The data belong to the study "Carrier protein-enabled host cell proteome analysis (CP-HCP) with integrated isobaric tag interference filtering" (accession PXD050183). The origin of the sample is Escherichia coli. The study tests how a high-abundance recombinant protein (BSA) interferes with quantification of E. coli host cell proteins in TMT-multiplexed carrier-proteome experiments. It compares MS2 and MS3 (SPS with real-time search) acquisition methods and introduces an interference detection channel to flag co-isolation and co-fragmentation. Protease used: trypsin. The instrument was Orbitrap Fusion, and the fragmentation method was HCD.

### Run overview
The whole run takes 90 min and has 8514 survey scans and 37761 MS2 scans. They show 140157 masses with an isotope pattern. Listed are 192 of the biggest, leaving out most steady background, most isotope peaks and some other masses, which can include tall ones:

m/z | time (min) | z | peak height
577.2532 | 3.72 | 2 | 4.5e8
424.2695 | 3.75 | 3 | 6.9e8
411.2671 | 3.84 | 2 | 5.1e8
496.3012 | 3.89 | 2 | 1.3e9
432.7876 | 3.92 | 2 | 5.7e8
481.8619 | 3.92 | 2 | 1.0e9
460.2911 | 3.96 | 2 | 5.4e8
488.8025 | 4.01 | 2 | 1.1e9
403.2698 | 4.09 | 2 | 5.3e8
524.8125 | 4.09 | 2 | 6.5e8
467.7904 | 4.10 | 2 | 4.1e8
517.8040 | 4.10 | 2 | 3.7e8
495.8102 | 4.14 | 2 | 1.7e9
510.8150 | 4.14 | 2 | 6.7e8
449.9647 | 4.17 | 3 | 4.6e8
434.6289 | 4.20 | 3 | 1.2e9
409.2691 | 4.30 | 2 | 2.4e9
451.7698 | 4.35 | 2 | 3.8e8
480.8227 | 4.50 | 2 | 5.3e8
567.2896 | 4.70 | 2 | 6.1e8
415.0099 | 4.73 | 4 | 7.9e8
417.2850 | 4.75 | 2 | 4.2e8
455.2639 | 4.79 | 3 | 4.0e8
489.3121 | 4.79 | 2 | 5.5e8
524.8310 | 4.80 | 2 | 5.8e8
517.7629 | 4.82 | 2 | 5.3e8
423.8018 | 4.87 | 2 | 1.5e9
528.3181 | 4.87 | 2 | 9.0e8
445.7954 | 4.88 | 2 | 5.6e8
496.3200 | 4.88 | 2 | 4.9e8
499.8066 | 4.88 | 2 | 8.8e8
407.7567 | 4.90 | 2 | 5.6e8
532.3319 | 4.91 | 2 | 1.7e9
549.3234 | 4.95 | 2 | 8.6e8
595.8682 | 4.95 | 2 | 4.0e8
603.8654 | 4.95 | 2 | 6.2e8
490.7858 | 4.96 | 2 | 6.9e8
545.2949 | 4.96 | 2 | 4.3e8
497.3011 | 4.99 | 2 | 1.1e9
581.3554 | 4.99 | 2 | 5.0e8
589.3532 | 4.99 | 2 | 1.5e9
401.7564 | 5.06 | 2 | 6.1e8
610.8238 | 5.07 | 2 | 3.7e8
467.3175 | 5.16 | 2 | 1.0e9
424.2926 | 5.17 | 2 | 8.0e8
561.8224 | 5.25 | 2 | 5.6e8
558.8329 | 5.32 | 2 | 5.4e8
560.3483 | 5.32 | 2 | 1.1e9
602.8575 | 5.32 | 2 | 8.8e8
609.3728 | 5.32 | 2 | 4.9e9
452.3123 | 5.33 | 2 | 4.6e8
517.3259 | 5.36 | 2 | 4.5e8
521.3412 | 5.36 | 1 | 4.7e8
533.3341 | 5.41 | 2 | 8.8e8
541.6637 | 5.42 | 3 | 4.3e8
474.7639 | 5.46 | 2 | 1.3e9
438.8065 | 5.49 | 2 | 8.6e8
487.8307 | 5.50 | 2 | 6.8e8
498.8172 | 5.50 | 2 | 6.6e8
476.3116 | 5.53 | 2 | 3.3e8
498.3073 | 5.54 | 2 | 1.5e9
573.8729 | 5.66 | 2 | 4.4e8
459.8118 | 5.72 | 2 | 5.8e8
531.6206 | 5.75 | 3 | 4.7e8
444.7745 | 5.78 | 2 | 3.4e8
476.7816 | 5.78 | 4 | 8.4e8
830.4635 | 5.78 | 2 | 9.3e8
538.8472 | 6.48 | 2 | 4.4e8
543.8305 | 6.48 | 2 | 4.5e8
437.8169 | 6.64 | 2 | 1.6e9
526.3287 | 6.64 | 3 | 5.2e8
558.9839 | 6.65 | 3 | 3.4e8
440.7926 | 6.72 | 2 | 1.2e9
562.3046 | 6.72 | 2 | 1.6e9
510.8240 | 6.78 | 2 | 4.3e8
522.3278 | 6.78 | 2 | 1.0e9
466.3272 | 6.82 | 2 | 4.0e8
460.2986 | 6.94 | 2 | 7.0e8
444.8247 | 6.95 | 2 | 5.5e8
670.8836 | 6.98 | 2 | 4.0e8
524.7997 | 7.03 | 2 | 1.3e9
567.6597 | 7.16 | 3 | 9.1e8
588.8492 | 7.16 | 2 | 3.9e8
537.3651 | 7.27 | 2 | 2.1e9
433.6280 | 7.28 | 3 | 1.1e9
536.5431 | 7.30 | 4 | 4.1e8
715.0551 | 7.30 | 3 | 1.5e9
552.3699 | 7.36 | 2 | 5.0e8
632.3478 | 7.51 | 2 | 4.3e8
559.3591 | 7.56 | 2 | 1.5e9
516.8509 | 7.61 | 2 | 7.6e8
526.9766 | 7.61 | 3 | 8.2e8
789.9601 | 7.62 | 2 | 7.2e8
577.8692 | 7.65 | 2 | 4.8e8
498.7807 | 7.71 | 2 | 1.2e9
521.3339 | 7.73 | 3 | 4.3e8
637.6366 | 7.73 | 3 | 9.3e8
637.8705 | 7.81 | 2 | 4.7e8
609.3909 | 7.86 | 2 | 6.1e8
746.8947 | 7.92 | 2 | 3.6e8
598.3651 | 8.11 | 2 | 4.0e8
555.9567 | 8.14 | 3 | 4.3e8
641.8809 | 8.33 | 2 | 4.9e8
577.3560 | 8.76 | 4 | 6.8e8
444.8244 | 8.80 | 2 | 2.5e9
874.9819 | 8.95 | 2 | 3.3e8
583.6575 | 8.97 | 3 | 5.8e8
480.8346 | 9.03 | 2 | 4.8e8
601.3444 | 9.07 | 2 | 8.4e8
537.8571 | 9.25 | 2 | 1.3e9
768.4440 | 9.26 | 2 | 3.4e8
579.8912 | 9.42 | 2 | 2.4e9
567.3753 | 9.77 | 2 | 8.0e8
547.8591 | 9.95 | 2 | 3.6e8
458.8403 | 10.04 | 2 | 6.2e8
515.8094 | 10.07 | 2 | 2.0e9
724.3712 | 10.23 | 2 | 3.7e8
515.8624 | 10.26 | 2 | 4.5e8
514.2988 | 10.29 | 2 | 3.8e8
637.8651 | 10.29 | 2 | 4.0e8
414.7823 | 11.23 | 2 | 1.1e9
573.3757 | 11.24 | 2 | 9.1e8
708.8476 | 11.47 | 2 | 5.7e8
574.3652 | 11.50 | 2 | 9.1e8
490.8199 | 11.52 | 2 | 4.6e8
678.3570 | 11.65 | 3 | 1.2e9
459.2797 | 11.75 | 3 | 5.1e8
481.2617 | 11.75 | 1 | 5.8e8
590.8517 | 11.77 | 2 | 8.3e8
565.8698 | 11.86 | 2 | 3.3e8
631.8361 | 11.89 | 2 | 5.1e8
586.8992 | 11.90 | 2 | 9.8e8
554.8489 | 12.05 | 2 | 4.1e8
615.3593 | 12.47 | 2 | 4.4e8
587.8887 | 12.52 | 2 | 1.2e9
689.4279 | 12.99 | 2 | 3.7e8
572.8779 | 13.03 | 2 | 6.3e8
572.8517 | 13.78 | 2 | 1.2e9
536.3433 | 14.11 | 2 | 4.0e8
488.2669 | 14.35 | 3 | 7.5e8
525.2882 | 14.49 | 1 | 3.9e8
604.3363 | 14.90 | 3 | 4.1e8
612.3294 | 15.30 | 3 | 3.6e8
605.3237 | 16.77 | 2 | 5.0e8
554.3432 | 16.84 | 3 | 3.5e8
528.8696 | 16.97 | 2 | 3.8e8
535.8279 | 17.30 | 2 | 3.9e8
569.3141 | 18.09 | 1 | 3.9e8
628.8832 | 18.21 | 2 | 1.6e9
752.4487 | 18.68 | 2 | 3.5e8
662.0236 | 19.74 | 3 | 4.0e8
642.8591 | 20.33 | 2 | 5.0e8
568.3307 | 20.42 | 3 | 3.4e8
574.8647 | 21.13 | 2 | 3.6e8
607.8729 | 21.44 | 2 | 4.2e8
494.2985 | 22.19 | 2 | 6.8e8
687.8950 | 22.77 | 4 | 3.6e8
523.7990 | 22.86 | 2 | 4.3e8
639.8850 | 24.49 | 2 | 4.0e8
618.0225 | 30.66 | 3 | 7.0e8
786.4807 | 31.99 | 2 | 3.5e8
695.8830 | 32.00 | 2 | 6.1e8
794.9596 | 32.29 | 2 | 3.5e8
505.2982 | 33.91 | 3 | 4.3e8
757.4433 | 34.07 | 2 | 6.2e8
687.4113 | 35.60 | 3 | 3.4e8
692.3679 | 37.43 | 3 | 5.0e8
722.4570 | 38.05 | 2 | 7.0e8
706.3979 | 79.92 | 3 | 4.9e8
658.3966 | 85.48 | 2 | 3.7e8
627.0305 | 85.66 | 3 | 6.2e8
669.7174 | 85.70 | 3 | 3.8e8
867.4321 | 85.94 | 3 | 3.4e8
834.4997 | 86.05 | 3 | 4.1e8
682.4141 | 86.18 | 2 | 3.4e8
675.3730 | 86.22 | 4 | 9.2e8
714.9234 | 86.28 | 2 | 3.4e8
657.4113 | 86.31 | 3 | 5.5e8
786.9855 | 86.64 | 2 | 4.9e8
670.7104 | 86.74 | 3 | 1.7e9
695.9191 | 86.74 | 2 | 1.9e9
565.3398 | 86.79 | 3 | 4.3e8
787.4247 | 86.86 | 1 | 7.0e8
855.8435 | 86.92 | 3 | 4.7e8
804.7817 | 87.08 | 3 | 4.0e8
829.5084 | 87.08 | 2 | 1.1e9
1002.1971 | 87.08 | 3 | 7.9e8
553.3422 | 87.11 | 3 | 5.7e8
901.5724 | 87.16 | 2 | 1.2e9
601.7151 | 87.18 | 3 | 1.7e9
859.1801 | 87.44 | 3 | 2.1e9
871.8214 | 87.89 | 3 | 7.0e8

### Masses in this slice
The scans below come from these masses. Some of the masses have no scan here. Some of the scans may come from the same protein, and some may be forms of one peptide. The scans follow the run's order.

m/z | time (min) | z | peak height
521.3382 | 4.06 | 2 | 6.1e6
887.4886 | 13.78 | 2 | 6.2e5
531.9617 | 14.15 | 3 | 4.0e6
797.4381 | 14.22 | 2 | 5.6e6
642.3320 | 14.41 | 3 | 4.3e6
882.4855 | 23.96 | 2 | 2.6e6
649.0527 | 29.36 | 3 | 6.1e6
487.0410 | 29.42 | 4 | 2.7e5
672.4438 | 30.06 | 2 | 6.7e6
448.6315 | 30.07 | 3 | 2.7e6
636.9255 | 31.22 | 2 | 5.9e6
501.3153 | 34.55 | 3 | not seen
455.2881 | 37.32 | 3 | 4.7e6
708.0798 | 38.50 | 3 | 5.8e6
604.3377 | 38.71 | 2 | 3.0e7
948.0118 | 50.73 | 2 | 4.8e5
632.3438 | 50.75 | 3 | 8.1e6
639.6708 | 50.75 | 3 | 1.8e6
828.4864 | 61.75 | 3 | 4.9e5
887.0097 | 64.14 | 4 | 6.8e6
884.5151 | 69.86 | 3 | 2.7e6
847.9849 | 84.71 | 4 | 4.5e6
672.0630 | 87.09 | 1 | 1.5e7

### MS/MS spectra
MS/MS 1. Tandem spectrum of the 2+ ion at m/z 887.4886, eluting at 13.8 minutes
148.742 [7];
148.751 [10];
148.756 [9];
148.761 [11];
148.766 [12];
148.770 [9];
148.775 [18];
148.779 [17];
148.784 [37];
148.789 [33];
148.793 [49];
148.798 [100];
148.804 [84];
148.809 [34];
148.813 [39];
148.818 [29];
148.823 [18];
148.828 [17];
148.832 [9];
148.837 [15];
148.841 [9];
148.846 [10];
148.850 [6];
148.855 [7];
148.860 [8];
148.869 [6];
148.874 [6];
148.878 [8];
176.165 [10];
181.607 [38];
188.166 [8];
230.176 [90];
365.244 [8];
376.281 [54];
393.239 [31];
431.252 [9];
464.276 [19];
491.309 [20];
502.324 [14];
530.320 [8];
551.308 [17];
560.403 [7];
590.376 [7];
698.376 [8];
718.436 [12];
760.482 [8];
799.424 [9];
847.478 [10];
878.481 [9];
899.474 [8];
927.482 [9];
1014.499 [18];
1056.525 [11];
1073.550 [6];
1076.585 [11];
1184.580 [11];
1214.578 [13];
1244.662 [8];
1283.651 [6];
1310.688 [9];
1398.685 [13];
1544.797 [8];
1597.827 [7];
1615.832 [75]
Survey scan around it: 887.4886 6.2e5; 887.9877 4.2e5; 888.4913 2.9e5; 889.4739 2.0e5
Candidate: (+229.16)-YASFTQEQVDK(+229.16)
Probability correct: 0.90
Could also be: none in contention
Protein: Bifunctional aldehyde-alcohol dehydrogenase AdhE (adhE, P0A9Q8)
Ion assignments: y(1) = 376.281, y(2) = 491.309, y(3) = 590.376, y(4) = 718.436, y(5) = 847.478, y(7) = 1076.585, y(9) = 1310.688, b(1) = 393.239, b(2) = 464.276, b(3) = 551.308, b(4) = 698.376, b(5) = 799.424, b(6) = 927.482, b(7) = 1056.525, b(8) = 1184.580, b(9) = 1283.651, b(10) = 1398.685, a(1) = 365.244, precursor-H2O++ = 878.481

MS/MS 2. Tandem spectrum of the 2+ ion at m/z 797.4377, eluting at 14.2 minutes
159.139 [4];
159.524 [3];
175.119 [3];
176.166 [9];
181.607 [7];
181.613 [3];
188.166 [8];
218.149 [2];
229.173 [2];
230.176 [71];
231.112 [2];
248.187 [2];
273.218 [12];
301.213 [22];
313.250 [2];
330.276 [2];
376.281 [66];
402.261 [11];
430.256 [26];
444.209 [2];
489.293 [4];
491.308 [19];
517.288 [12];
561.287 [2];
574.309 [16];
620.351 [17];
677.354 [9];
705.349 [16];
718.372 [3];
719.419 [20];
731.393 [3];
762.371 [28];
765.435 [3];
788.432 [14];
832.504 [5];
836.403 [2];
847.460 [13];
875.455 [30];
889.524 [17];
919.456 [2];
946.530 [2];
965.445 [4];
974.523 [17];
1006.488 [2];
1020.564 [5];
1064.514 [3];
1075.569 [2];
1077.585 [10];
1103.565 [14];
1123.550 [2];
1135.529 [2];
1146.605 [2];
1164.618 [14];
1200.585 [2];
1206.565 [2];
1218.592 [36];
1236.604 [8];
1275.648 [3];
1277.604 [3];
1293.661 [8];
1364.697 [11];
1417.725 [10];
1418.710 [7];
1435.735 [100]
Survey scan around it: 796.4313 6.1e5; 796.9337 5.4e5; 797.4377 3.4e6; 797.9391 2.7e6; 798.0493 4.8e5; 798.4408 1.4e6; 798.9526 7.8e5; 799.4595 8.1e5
Candidate: (+229.16)-AESGMGIVEDK(+229.16)
Probability correct: 0.99
Could also be: none in contention
Protein: Bifunctional aldehyde-alcohol dehydrogenase AdhE (adhE, P0A9Q8)
Ion assignments: y(1) = 376.281, y(2) = 491.308, y(3) = 620.351, y(4) = 719.419, y(5) = 832.504, y(6) = 889.524, y(7) = 1020.564, y(8) = 1077.585, y(9) = 1164.618, y(10) = 1293.661, b(1) = 301.213, b(2) = 430.256, b(3) = 517.288, b(4) = 574.309, b(5) = 705.349, b(6) = 762.371, b(7) = 875.455, b(8) = 974.523, b(9) = 1103.565, b(10) = 1218.592, y(9)-H2O = 1146.605, y(10)-H2O = 1275.648, b(10)-H2O = 1200.585, a(1) = 273.218, a(2) = 402.261, a(3) = 489.293, a(5) = 677.354, a(7) = 847.460, a(8) = 946.530, a(9) = 1075.569, precursor-H2O++ = 788.432

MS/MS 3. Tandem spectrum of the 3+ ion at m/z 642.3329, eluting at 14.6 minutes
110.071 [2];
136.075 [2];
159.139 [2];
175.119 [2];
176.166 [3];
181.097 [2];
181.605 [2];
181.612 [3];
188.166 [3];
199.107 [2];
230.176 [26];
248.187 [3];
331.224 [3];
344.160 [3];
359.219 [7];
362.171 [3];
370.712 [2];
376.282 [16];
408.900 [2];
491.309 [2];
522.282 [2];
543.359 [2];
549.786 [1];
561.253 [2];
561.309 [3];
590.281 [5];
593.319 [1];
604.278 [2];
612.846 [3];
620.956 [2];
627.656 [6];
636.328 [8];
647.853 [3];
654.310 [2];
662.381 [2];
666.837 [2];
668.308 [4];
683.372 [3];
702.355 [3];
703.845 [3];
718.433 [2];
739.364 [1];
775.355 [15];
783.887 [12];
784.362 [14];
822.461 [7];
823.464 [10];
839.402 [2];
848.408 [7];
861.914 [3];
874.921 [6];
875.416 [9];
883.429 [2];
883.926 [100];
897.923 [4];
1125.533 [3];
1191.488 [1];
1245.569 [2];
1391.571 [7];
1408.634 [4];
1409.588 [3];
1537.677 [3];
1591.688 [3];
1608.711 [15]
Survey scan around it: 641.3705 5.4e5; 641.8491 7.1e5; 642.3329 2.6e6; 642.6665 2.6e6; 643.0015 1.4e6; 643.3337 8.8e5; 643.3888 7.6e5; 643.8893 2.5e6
Compared with scan 1, this peptide measures about 151.01 Da heavier. Recurring here: that scan's y(1), y(2) and y(4).
Candidate: (+229.16)-EYASFTQEQVDK(+229.16) + a sodium ion in place of a proton (+21.982 Da) (site open)
Probability correct: 0.90
Could also be: none in contention
Protein: Bifunctional aldehyde-alcohol dehydrogenase AdhE (adhE, P0A9Q8)
Ion assignments: y(1) = 376.282, y(2) = 491.309, y(4) = 718.433, y(7)++ = 549.786, y(9)++ = 666.837, y(10)++ = 702.355, y(11)++ = 783.887, b(1) = 359.219, b(2) = 522.282, b(3) = 593.319, a(1) = 331.224, precursor-H2O+++ = 636.328, Imm-Y = 136.075

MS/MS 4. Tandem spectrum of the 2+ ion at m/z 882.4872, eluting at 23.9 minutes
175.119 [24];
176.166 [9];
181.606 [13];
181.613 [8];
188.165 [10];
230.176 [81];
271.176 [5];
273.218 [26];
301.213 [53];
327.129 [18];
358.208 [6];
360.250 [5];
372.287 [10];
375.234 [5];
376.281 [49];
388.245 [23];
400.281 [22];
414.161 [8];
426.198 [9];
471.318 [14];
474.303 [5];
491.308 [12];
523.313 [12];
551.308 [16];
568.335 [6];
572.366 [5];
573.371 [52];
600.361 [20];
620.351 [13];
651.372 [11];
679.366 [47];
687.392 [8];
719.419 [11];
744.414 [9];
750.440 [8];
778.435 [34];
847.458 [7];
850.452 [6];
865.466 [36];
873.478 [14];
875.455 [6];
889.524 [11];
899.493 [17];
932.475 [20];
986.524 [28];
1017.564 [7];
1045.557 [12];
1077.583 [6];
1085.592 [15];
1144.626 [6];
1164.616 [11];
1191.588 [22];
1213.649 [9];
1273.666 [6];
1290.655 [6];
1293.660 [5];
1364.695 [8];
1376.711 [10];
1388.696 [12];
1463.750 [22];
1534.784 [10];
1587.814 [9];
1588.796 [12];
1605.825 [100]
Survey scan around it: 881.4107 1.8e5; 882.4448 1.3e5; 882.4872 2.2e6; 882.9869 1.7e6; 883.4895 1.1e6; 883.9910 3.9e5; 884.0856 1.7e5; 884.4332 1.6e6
Compared with scan 2, this peptide measures about 170.10 Da heavier. Shared peaks include scan 2's y(1), y(2), y(3), y(4), y(6), y(8), y(9) and y(10). Moved by the same mass: that scan's b(2) to 600.361 (b(4) here), b(3) to 687.392 (b(5) here), b(4) to 744.414 (b(6) here), b(5) to 875.455 (b(7) here), b(6) to 932.475 (b(8) here).
Candidate: (+229.16)-AVAESGMGIVEDK(+229.16)
Probability correct: 0.99
Could also be: none in contention
Protein: Bifunctional aldehyde-alcohol dehydrogenase AdhE (adhE, P0A9Q8)
Ion assignments: y(1) = 376.281, y(2) = 491.308, y(3) = 620.351, y(4) = 719.419, y(6) = 889.524, y(8) = 1077.583, y(9) = 1164.616, y(10) = 1293.660, y(11) = 1364.695, y(12) = 1463.750, b(1) = 301.213, b(2) = 400.281, b(3) = 471.318, b(4) = 600.361, b(5) = 687.392, b(6) = 744.414, b(7) = 875.455, b(8) = 932.475, b(9) = 1045.557, b(10) = 1144.626, b(11) = 1273.666, b(12) = 1388.696, a(1) = 273.218, a(2) = 372.287, a(4) = 572.366, a(7) = 847.458, a(9) = 1017.564, precursor-H2O++ = 873.478

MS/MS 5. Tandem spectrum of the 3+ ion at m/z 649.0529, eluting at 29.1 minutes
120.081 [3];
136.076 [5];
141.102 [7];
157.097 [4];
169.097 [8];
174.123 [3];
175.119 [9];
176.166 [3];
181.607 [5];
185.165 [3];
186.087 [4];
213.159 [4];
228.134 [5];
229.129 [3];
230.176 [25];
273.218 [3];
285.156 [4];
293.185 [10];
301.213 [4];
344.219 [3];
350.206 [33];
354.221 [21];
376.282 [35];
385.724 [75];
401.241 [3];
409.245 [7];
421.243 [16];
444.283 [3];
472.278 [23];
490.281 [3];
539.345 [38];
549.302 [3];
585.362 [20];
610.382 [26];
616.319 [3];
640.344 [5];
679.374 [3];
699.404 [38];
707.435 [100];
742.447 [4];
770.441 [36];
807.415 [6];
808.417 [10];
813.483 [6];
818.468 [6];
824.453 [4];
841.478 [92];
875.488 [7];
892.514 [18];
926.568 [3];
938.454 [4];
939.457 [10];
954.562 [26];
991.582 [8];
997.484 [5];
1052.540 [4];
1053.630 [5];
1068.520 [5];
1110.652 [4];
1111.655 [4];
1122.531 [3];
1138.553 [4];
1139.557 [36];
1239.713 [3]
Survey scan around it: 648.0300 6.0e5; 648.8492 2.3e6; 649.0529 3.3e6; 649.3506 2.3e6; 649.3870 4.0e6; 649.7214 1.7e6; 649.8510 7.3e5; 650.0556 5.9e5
Candidate: (+229.16)-NGALNAAIVGQPAYK(+229.16)
Probability correct: 0.99
Could also be: none in contention
Protein: Bifunctional aldehyde-alcohol dehydrogenase AdhE (adhE, P0A9Q8)
Ion assignments: y(1) = 376.282, y(2) = 539.345, y(3) = 610.382, y(4) = 707.435, y(4)++ = 354.221, y(6) = 892.514, y(7) = 991.582, b(1) = 344.219, b(2) = 401.241, b(3) = 472.278, b(4) = 585.362, b(5) = 699.404, b(6) = 770.441, b(7) = 841.478, b(8) = 954.562, b(9) = 1053.630, b(10) = 1110.652, y(5)-NH3 = 818.468, y(6)-NH3 = 875.488, b(7)-NH3 = 824.453, a(3) = 444.283, a(6) = 742.447, a(7) = 813.483, a(8) = 926.568, int. PA-CO = 141.102, int. VG = 157.097, int. PA = 169.097, int. IV-CO = 185.165, int. NA = 186.087, int. IV = 213.159, int. LN = 228.134, int. VGQ = 285.156, Imm-Y = 136.076, b(10) iso1 = 1111.655

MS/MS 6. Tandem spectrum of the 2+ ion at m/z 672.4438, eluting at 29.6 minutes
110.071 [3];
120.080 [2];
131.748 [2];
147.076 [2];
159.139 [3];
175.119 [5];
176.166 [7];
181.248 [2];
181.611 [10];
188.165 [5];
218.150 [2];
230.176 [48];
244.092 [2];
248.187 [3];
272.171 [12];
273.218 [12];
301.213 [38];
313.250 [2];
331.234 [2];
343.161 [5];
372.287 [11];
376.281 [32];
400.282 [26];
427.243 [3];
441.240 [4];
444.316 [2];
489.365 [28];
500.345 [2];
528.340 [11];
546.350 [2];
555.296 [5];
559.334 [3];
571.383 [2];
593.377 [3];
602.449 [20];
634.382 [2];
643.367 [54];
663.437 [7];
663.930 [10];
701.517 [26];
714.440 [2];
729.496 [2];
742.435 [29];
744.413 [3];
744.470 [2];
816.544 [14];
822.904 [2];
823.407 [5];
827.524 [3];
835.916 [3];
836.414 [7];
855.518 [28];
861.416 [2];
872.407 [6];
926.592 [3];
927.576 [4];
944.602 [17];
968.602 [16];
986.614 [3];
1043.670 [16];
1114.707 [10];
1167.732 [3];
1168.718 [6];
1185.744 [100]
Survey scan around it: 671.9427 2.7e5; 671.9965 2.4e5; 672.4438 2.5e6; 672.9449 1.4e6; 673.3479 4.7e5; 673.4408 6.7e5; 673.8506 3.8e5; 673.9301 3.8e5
Candidate: (+229.16)-AVQDVILK(+229.16)
Probability correct: 0.99
Could also be: none in contention
Protein: Bifunctional aldehyde-alcohol dehydrogenase AdhE (adhE, P0A9Q8)
Ion assignments: y(1) = 376.281, y(2) = 489.365, y(3) = 602.449, y(4) = 701.517, y(5) = 816.544, y(6) = 944.602, y(7) = 1043.670, b(1) = 301.213, b(2) = 400.282, b(3) = 528.340, b(4) = 643.367, b(5) = 742.435, b(6) = 855.518, b(7) = 968.602, y(6)-H2O = 926.592, y(6)-NH3 = 927.576, a(1) = 273.218, a(2) = 372.287, a(3) = 500.345, a(5) = 714.440, a(6) = 827.524, precursor-H2O++ = 663.437, precursor-NH3++ = 663.930, int. QD = 244.092, int. VQD = 343.161

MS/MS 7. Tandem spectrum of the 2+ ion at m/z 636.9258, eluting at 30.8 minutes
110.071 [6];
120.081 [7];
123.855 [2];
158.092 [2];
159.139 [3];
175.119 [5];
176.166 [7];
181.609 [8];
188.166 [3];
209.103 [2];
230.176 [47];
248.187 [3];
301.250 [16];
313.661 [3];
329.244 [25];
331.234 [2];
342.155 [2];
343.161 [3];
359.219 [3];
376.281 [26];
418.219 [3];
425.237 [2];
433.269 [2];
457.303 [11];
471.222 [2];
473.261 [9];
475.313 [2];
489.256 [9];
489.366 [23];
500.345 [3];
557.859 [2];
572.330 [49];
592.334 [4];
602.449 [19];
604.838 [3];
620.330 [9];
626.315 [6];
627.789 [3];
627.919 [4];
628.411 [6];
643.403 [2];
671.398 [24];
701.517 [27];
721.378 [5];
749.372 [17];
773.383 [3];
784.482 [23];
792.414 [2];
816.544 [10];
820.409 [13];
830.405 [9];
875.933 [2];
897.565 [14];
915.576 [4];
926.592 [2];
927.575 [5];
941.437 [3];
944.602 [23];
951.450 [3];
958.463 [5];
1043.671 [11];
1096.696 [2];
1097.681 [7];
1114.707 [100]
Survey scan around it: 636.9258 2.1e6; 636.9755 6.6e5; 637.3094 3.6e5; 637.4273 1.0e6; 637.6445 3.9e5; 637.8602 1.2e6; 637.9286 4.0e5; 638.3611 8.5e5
Relative to scan 6, this peptide measures about 71.04 Da lighter. The peaks in common include that scan's y(1), y(2), y(3), y(4), y(5) and y(6). Shifted by that mass: that scan's b(2) to 329.244 (b(1) here), b(3) to 457.303 (b(2) here), b(4) to 572.330 (b(3) here), b(5) to 671.398 (b(4) here), b(6) to 784.482 (b(5) here).
Candidate: (+229.16)-VQDVILK(+229.16)
Probability correct: 0.99
Could also be: none in contention
Protein: Bifunctional aldehyde-alcohol dehydrogenase AdhE (adhE, P0A9Q8)
Ion assignments: y(1) = 376.281, y(2) = 489.366, y(3) = 602.449, y(4) = 701.517, y(5) = 816.544, y(6) = 944.602, b(1) = 329.244, b(2) = 457.303, b(3) = 572.330, b(4) = 671.398, b(5) = 784.482, b(6) = 897.565, y(6)-H2O = 926.592, y(6)-NH3 = 927.575, a(1) = 301.250, a(4) = 643.403, precursor-H2O++ = 627.919, precursor-NH3++ = 628.411

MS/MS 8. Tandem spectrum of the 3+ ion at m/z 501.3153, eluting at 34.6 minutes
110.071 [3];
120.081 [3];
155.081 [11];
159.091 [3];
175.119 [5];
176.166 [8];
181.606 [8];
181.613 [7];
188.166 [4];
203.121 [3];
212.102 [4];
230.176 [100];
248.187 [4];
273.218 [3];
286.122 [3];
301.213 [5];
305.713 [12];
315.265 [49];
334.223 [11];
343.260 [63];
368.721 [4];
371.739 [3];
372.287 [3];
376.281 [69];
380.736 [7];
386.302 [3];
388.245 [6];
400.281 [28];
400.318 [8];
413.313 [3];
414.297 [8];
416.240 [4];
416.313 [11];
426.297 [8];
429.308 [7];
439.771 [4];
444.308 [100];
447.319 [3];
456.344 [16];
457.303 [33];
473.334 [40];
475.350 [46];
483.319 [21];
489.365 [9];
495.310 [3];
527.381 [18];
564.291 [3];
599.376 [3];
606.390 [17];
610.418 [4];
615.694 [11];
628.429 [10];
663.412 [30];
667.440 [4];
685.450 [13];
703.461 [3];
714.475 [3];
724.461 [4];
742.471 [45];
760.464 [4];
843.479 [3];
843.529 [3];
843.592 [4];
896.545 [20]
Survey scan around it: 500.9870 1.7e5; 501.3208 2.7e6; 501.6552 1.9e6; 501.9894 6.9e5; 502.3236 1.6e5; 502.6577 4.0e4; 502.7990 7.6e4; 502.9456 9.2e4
Candidate: (+229.16)-ILATGGPGMVK(+229.16)
Probability correct: 0.99
Could also be: none in contention
Protein: Bifunctional aldehyde-alcohol dehydrogenase AdhE (adhE, P0A9Q8)
Ion assignments: y(1) = 376.281, y(2) = 475.350, y(3) = 606.390, y(4) = 663.412, y(5) = 760.464, y(5)++ = 380.736, b(1) = 343.260, b(2) = 456.344, b(3) = 527.381, b(4) = 628.429, b(5) = 685.450, b(6) = 742.471, b(8) = 896.545, b(4)-H2O = 610.418, b(5)-H2O = 667.440, b(6)-H2O = 724.461, a(1) = 315.265, a(6) = 714.475, precursor-H2O+++ = 495.310, int. GP = 155.081

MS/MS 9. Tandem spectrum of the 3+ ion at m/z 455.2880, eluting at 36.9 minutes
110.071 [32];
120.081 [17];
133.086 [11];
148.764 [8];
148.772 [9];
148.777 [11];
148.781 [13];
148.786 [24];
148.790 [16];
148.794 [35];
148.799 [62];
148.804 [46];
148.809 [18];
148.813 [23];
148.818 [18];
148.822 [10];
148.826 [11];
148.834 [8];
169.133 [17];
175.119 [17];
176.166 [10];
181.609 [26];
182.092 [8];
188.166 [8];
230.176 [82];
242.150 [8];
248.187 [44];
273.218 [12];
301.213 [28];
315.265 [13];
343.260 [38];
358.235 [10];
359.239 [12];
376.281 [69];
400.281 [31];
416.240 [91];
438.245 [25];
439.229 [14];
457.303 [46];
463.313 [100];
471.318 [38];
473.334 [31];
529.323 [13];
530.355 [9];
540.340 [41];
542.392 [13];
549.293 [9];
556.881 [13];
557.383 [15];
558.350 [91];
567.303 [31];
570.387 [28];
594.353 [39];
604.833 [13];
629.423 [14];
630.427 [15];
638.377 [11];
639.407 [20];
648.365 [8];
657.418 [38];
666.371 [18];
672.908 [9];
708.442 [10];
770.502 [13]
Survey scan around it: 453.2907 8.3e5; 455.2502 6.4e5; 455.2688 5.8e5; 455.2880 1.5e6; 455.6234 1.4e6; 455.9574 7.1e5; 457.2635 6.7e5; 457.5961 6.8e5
Candidate: (+229.16)-AVASVLMSK(+229.16)
Probability correct: 0.99
Could also be: none in contention
Protein: Bifunctional aldehyde-alcohol dehydrogenase AdhE (adhE, P0A9Q8)
Ion assignments: y(1) = 376.281, y(2) = 463.313, y(3) = 594.353, b(1) = 301.213, b(2) = 400.281, b(3) = 471.318, b(4) = 558.350, b(5) = 657.418, b(6) = 770.502, b(4)-H2O = 540.340, b(5)-H2O = 639.407, a(1) = 273.218, a(4) = 530.355, a(5) = 629.423

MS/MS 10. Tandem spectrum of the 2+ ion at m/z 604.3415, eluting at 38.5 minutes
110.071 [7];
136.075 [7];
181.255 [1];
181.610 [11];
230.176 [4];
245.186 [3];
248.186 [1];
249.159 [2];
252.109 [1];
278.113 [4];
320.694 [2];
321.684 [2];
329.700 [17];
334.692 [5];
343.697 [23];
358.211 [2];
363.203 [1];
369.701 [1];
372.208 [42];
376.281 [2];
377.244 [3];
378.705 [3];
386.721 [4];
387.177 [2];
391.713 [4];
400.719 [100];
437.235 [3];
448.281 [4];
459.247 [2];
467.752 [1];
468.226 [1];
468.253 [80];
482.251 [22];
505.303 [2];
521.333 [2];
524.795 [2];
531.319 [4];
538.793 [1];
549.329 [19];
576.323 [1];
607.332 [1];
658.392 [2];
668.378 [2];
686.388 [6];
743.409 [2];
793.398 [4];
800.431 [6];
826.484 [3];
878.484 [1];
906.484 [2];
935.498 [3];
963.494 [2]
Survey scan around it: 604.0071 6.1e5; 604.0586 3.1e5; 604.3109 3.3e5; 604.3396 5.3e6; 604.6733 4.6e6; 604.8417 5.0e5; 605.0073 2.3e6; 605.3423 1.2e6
Candidate: (+229.16)-FATHGGYLL
Probability correct: 0.99
Could also be: none in contention
Protein: Bifunctional aldehyde-alcohol dehydrogenase AdhE (adhE, P0A9Q8)
Ion assignments: y(2) = 245.186, b(1) = 377.244, b(2) = 448.281, b(3) = 549.329, b(4) = 686.388, b(4)++ = 343.697, b(5) = 743.409, b(5)++ = 372.208, b(6) = 800.431, b(6)++ = 400.719, b(7) = 963.494, b(7)++ = 482.251, b(8)++ = 538.793, b(3)-H2O = 531.319, b(4)-H2O = 668.378, b(4)-H2O++ = 334.692, b(5)-H2O++ = 363.203, b(6)-H2O++ = 391.713, a(3) = 521.333, a(4) = 658.392, a(7) = 935.498, int. HGG = 252.109, int. GGY = 278.113, Imm-H = 110.071, Imm-Y = 136.075

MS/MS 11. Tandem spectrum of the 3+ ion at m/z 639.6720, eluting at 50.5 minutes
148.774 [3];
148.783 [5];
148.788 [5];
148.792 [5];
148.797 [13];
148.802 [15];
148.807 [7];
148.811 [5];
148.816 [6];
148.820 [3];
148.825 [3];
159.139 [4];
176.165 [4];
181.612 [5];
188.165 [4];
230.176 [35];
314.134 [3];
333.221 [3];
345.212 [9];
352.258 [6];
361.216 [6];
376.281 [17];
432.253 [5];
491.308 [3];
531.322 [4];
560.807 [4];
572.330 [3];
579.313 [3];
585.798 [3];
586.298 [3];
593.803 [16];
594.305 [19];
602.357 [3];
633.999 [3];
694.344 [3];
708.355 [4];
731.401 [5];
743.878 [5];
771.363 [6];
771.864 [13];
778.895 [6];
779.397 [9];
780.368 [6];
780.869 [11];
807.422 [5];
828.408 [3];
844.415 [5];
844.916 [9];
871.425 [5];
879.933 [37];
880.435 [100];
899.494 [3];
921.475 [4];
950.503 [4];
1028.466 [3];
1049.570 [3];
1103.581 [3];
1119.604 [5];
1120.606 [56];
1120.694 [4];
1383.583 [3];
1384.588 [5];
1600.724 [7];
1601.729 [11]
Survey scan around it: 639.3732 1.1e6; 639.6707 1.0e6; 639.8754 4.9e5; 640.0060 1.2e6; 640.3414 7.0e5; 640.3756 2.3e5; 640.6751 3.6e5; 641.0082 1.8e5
Candidate: not identified

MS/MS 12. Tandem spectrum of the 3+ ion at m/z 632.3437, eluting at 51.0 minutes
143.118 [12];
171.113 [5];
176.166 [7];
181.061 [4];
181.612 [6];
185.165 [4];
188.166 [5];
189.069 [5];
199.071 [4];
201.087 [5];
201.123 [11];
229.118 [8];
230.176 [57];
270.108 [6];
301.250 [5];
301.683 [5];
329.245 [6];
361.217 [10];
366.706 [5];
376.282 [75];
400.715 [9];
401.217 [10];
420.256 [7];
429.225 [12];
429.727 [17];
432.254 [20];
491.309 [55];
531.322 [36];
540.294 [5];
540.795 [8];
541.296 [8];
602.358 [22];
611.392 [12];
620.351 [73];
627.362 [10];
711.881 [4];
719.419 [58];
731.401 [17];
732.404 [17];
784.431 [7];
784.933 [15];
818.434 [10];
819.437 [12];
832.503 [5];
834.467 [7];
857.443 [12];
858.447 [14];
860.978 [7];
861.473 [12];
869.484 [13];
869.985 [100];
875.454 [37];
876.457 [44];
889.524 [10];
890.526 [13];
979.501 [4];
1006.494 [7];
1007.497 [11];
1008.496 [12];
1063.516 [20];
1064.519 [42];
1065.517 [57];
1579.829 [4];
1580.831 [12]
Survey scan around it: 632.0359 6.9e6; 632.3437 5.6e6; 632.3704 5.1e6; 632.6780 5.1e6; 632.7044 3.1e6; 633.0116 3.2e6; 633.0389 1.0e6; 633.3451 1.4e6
Against scan 4, this peptide measures about 131.05 Da heavier. The peaks in common include scan 4's y(1), y(2), y(3), y(4) and y(6). Shifted by that mass: that scan's b(1) to 432.254 (b(2) here), b(2) to 531.322 (b(3) here), b(3) to 602.358 (b(4) here), b(4) to 731.401 (b(5) here), b(5) to 818.434 (b(6) here).
Candidate: (+229.16)-MAVAESGMGIVEDK(+229.16)
Probability correct: 0.99
Could also be: none in contention
Protein: Bifunctional aldehyde-alcohol dehydrogenase AdhE (adhE, P0A9Q8)
Ion assignments: y(1) = 376.282, y(2) = 491.309, y(3) = 620.351, y(4) = 719.419, y(5) = 832.503, y(6) = 889.524, b(1) = 361.217, b(2) = 432.254, b(3) = 531.322, b(4) = 602.358, b(5) = 731.401, b(6) = 818.434, b(7) = 875.454, b(8) = 1006.494, b(9) = 1063.516, b(7)-H2O = 857.443, int. AV-CO = 143.118, int. AV = 171.113, int. GM = 189.069, int. AE = 201.087, int. VE-CO = 201.123, int. VE = 229.118

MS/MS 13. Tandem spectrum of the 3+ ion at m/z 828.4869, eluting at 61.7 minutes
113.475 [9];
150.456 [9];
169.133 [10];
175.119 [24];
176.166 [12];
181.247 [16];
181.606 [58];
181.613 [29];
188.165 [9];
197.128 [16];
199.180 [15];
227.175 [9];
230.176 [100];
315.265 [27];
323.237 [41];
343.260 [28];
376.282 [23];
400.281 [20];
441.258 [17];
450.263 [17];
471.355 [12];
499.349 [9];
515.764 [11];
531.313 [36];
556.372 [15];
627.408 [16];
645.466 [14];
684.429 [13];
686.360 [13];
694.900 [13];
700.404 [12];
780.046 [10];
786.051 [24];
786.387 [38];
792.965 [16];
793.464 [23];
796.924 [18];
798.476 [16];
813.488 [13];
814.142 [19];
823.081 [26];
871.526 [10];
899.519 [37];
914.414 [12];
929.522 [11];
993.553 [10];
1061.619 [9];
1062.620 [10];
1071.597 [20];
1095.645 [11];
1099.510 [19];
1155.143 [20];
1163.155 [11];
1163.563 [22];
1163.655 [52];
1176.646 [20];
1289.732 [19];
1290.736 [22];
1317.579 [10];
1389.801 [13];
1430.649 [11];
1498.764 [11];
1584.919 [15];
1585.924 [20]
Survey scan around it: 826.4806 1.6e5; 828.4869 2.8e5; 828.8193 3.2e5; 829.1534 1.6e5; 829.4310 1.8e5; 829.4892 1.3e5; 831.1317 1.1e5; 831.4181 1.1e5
Candidate: (+229.16)-IGVGAGNTPVVIDETADIK(+229.16)R
Probability correct: 0.99
Could also be: none in contention
Protein: Bifunctional aldehyde-alcohol dehydrogenase AdhE (adhE, P0A9Q8)
Ion assignments: y(1) = 175.119, y(3) = 645.466, y(3)++ = 323.237, y(7) = 1061.619, y(7)++ = 531.313, y(8) = 1176.646, y(9) = 1289.732, y(10)++ = 694.900, y(12) = 1584.919, y(12)++ = 792.965, b(1) = 343.260, b(2) = 400.281, b(3) = 499.349, b(4) = 556.372, b(5) = 627.408, b(6) = 684.429, b(7) = 798.476, b(8) = 899.519, b(10) = 1095.645, a(1) = 315.265, a(3) = 471.355, a(8) = 871.526, y(12)++ iso1 = 793.464, y(7) iso1 = 1062.620, y(9) iso1 = 1290.736, y(12) iso1 = 1585.924

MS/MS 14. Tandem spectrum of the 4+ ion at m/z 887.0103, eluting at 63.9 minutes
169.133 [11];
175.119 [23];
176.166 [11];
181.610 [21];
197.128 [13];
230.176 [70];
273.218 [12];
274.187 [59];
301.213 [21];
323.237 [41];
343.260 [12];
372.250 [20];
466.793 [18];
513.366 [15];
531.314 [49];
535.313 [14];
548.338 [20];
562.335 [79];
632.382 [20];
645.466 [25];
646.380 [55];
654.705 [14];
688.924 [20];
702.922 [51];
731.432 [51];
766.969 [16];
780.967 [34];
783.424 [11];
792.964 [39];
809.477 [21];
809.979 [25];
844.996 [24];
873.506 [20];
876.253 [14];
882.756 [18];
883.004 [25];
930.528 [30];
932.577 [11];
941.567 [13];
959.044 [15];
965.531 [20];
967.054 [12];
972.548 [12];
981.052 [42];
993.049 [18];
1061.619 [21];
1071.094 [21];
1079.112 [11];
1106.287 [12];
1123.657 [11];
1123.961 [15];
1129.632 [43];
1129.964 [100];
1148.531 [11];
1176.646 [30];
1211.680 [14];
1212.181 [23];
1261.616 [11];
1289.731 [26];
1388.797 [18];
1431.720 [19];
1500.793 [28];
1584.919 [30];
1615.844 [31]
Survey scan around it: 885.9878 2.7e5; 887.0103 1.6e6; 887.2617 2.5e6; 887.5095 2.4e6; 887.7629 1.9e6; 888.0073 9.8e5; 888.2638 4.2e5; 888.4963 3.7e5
Relative to scan 13, the neutral mass is about 1061.57 Da heavier. Shared peaks include that scan's y(3), y(3)++, y(7), y(7)++, y(8), y(9), y(12) and y(12)++.
Candidate: (+229.16)-AAYSSGK(+229.16)PAIGVGAGNTPVVIDETADIK(+229.16)R
Probability correct: 0.99
Could also be: none in contention
Protein: Bifunctional aldehyde-alcohol dehydrogenase AdhE (adhE, P0A9Q8)
Ion assignments: y(1) = 175.119, y(3) = 645.466, y(3)++ = 323.237, y(6) = 932.577, y(6)++ = 466.793, y(7) = 1061.619, y(7)++ = 531.314, y(8) = 1176.646, y(9) = 1289.731, y(10) = 1388.797, y(12) = 1584.919, y(12)++ = 792.964, y(17)++ = 993.049, y(19)++ = 1071.094, y(22)++ = 1211.680, b(1) = 301.213, b(2) = 372.250, b(3) = 535.313, b(7) = 1123.657, b(7)++ = 562.335, b(9)++ = 646.380, b(10)++ = 702.922, b(11)++ = 731.432, b(12)++ = 780.967, b(13)++ = 809.477, b(14)++ = 844.996, b(15)++ = 873.506, b(16)++ = 930.528, b(17)++ = 981.052, b(19)++ = 1079.112, b(17)-NH3++ = 972.548, a(1) = 273.218, precursor-NH3++++ = 882.756, int. PV-CO = 169.133, int. PV = 197.128, b(13)++ iso1 = 809.979, precursor-NH3++++ iso1 = 883.004, y(22)++ iso1 = 1212.181

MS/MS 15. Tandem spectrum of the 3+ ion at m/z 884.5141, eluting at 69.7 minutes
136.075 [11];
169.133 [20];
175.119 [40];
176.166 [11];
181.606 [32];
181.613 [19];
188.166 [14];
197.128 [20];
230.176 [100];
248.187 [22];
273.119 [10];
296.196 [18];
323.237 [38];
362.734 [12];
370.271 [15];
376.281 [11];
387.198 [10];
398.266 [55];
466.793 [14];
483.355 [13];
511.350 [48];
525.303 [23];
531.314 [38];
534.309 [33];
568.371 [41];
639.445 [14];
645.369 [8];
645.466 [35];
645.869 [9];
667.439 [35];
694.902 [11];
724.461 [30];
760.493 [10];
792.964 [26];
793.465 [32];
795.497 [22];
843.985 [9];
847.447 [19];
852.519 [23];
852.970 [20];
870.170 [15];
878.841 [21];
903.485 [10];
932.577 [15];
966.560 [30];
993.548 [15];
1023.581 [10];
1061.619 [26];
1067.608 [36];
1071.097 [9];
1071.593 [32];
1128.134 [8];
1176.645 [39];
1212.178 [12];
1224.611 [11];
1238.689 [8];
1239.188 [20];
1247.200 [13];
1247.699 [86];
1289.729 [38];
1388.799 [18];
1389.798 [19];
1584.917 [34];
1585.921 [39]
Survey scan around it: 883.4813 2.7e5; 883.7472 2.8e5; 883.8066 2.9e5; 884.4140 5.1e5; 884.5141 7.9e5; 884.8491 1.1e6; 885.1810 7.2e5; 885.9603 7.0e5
Relative to scan 13, the neutral mass is about 168.08 Da heavier. Recurring here: scan 13's y(3)++, y(7), y(7)++, y(8), y(9), y(10)++, y(12) and y(12)++. Moved by the same mass: scan 13's b(1) to 511.350 (b(3) here), b(2) to 568.371 (b(4) here), b(3) to 667.439 (b(5) here), b(4) to 724.461 (b(6) here), b(5) to 795.497 (b(7) here).
Candidate: (+229.16)-PAIGVGAGNTPVVIDETADIK(+229.16)R
Probability correct: 0.99
Could also be: none in contention
Protein: Bifunctional aldehyde-alcohol dehydrogenase AdhE (adhE, P0A9Q8)
Ion assignments: y(1) = 175.119, y(3) = 645.466, y(3)++ = 323.237, y(4) = 760.493, y(6) = 932.577, y(6)++ = 466.793, y(7) = 1061.619, y(7)++ = 531.314, y(8) = 1176.645, y(9) = 1289.729, y(9)++ = 645.369, y(10) = 1388.799, y(10)++ = 694.902, y(12) = 1584.917, y(12)++ = 792.964, y(19)++ = 1071.097, b(2) = 398.266, b(3) = 511.350, b(4) = 568.371, b(5) = 667.439, b(6) = 724.461, b(7) = 795.497, b(8) = 852.519, b(9) = 966.560, b(10) = 1067.608, a(2) = 370.271, a(3) = 483.355, a(5) = 639.445, precursor-NH3+++ = 878.841, int. PV-CO = 169.133, int. PV = 197.128, int. GNT = 273.119, int. PVV = 296.196, y(9)++ iso1 = 645.869, y(12)++ iso1 = 793.465, y(10) iso1 = 1389.798, y(12) iso1 = 1585.921

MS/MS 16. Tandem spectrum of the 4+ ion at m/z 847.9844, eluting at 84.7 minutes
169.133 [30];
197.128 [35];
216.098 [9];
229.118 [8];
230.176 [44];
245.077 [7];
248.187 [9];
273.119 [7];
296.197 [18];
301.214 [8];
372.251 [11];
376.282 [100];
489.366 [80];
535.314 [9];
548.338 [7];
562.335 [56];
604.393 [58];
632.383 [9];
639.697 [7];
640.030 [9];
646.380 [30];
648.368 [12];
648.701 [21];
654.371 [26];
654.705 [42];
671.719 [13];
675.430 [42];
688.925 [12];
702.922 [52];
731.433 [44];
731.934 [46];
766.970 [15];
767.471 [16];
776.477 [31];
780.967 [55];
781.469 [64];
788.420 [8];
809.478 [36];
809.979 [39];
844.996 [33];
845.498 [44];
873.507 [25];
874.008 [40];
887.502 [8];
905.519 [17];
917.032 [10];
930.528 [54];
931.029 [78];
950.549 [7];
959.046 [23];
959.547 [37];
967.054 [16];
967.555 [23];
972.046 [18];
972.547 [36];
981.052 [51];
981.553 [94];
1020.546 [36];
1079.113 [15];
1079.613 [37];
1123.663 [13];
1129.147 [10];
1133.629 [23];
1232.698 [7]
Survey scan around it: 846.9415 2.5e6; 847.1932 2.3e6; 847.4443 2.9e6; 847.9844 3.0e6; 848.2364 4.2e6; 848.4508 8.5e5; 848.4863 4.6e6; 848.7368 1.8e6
Against scan 14, this peptide measures about 156.10 Da lighter. Recurring here: scan 14's b(11)++, b(12)++, b(13)++, b(14)++, b(15)++, b(16)++, b(17)++ and b(19)++. Moved by the same mass: that scan's y(3) to 489.366 (y(2) here), y(6) to 776.477 (y(5) here), y(7) to 905.519 (y(6) here), y(8) to 1020.546 (y(7) here), y(9) to 1133.629 (y(8) here).
Candidate: (+229.16)-AAYSSGK(+229.16)PAIGVGAGNTPVVIDETADIK(+229.16)
Probability correct: 0.99
Could also be: none in contention
Protein: Bifunctional aldehyde-alcohol dehydrogenase AdhE (adhE, P0A9Q8)
Ion assignments: y(1) = 376.282, y(2) = 489.366, y(3) = 604.393, y(4) = 675.430, y(5) = 776.477, y(6) = 905.519, y(7) = 1020.546, y(8) = 1133.629, y(9) = 1232.698, b(1) = 301.214, b(2) = 372.251, b(3) = 535.314, b(7) = 1123.663, b(7)++ = 562.335, b(9)++ = 646.380, b(10)++ = 702.922, b(11)++ = 731.433, b(12)++ = 780.967, b(13)++ = 809.478, b(14)++ = 844.996, b(15)++ = 873.507, b(16)++ = 930.528, b(17)++ = 981.052, b(19)++ = 1079.113, y(6)-H2O = 887.502, b(17)-H2O++ = 972.046, b(17)-NH3++ = 972.547, int. PV-CO = 169.133, int. PV = 197.128, int. NT = 216.098, int. ID = 229.118, int. DE = 245.077, int. GNT = 273.119, int. PVV = 296.197, b(11)++ iso1 = 731.934, b(12)++ iso1 = 781.469, b(13)++ iso1 = 809.979, b(14)++ iso1 = 845.498, b(15)++ iso1 = 874.008, b(16)++ iso1 = 931.029, b(17)++ iso1 = 981.553, b(19)++ iso1 = 1079.613

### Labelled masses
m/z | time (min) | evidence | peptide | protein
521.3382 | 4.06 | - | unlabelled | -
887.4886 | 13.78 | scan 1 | (+229.16)-YASFTQEQVDK(+229.16) | adhE
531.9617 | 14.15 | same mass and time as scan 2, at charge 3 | (+229.16)-AESGMGIVEDK(+229.16) | adhE
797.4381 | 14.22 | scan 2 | (+229.16)-AESGMGIVEDK(+229.16) | adhE
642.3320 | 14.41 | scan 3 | (+229.16)-EYASFTQEQVDK(+229.16) with a sodium ion in place of a proton (+21.982 Da) (unlocalised) | adhE
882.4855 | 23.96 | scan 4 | (+229.16)-AVAESGMGIVEDK(+229.16) | adhE
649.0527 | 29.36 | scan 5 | (+229.16)-NGALNAAIVGQPAYK(+229.16) | adhE
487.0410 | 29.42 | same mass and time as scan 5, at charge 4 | (+229.16)-NGALNAAIVGQPAYK(+229.16) | adhE
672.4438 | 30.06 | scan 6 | (+229.16)-AVQDVILK(+229.16) | adhE
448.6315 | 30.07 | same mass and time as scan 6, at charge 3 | (+229.16)-AVQDVILK(+229.16) | adhE
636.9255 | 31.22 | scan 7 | (+229.16)-VQDVILK(+229.16) | adhE
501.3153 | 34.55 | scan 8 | (+229.16)-ILATGGPGMVK(+229.16) | adhE
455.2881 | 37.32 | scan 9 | (+229.16)-AVASVLMSK(+229.16) | adhE
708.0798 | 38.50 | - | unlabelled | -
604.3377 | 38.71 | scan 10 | (+229.16)-FATHGGYLL | adhE
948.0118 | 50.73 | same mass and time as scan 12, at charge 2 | (+229.16)-MAVAESGMGIVEDK(+229.16) | adhE
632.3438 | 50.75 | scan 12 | (+229.16)-MAVAESGMGIVEDK(+229.16) | adhE
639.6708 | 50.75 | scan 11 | unlabelled | -
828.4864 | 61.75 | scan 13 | (+229.16)-IGVGAGNTPVVIDETADIK(+229.16)R | adhE
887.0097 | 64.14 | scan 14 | (+229.16)-AAYSSGK(+229.16)PAIGVGAGNTPVVIDETADIK(+229.16)R | adhE
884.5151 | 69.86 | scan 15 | (+229.16)-PAIGVGAGNTPVVIDETADIK(+229.16)R | adhE
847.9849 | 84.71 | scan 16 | (+229.16)-AAYSSGK(+229.16)PAIGVGAGNTPVVIDETADIK(+229.16) | adhE
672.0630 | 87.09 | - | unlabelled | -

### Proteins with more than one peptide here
- Scans 1, 2, 3, 4, 5, 6, 7, 8, 9, 10, 12, 13, 14, 15 and 16: 15 peptides of Bifunctional aldehyde-alcohol dehydrogenase AdhE (adhE, P0A9Q8). These scans cover residues 22-33, 52-65, 190-238, 266-274 and 281-303 of its 891 residues.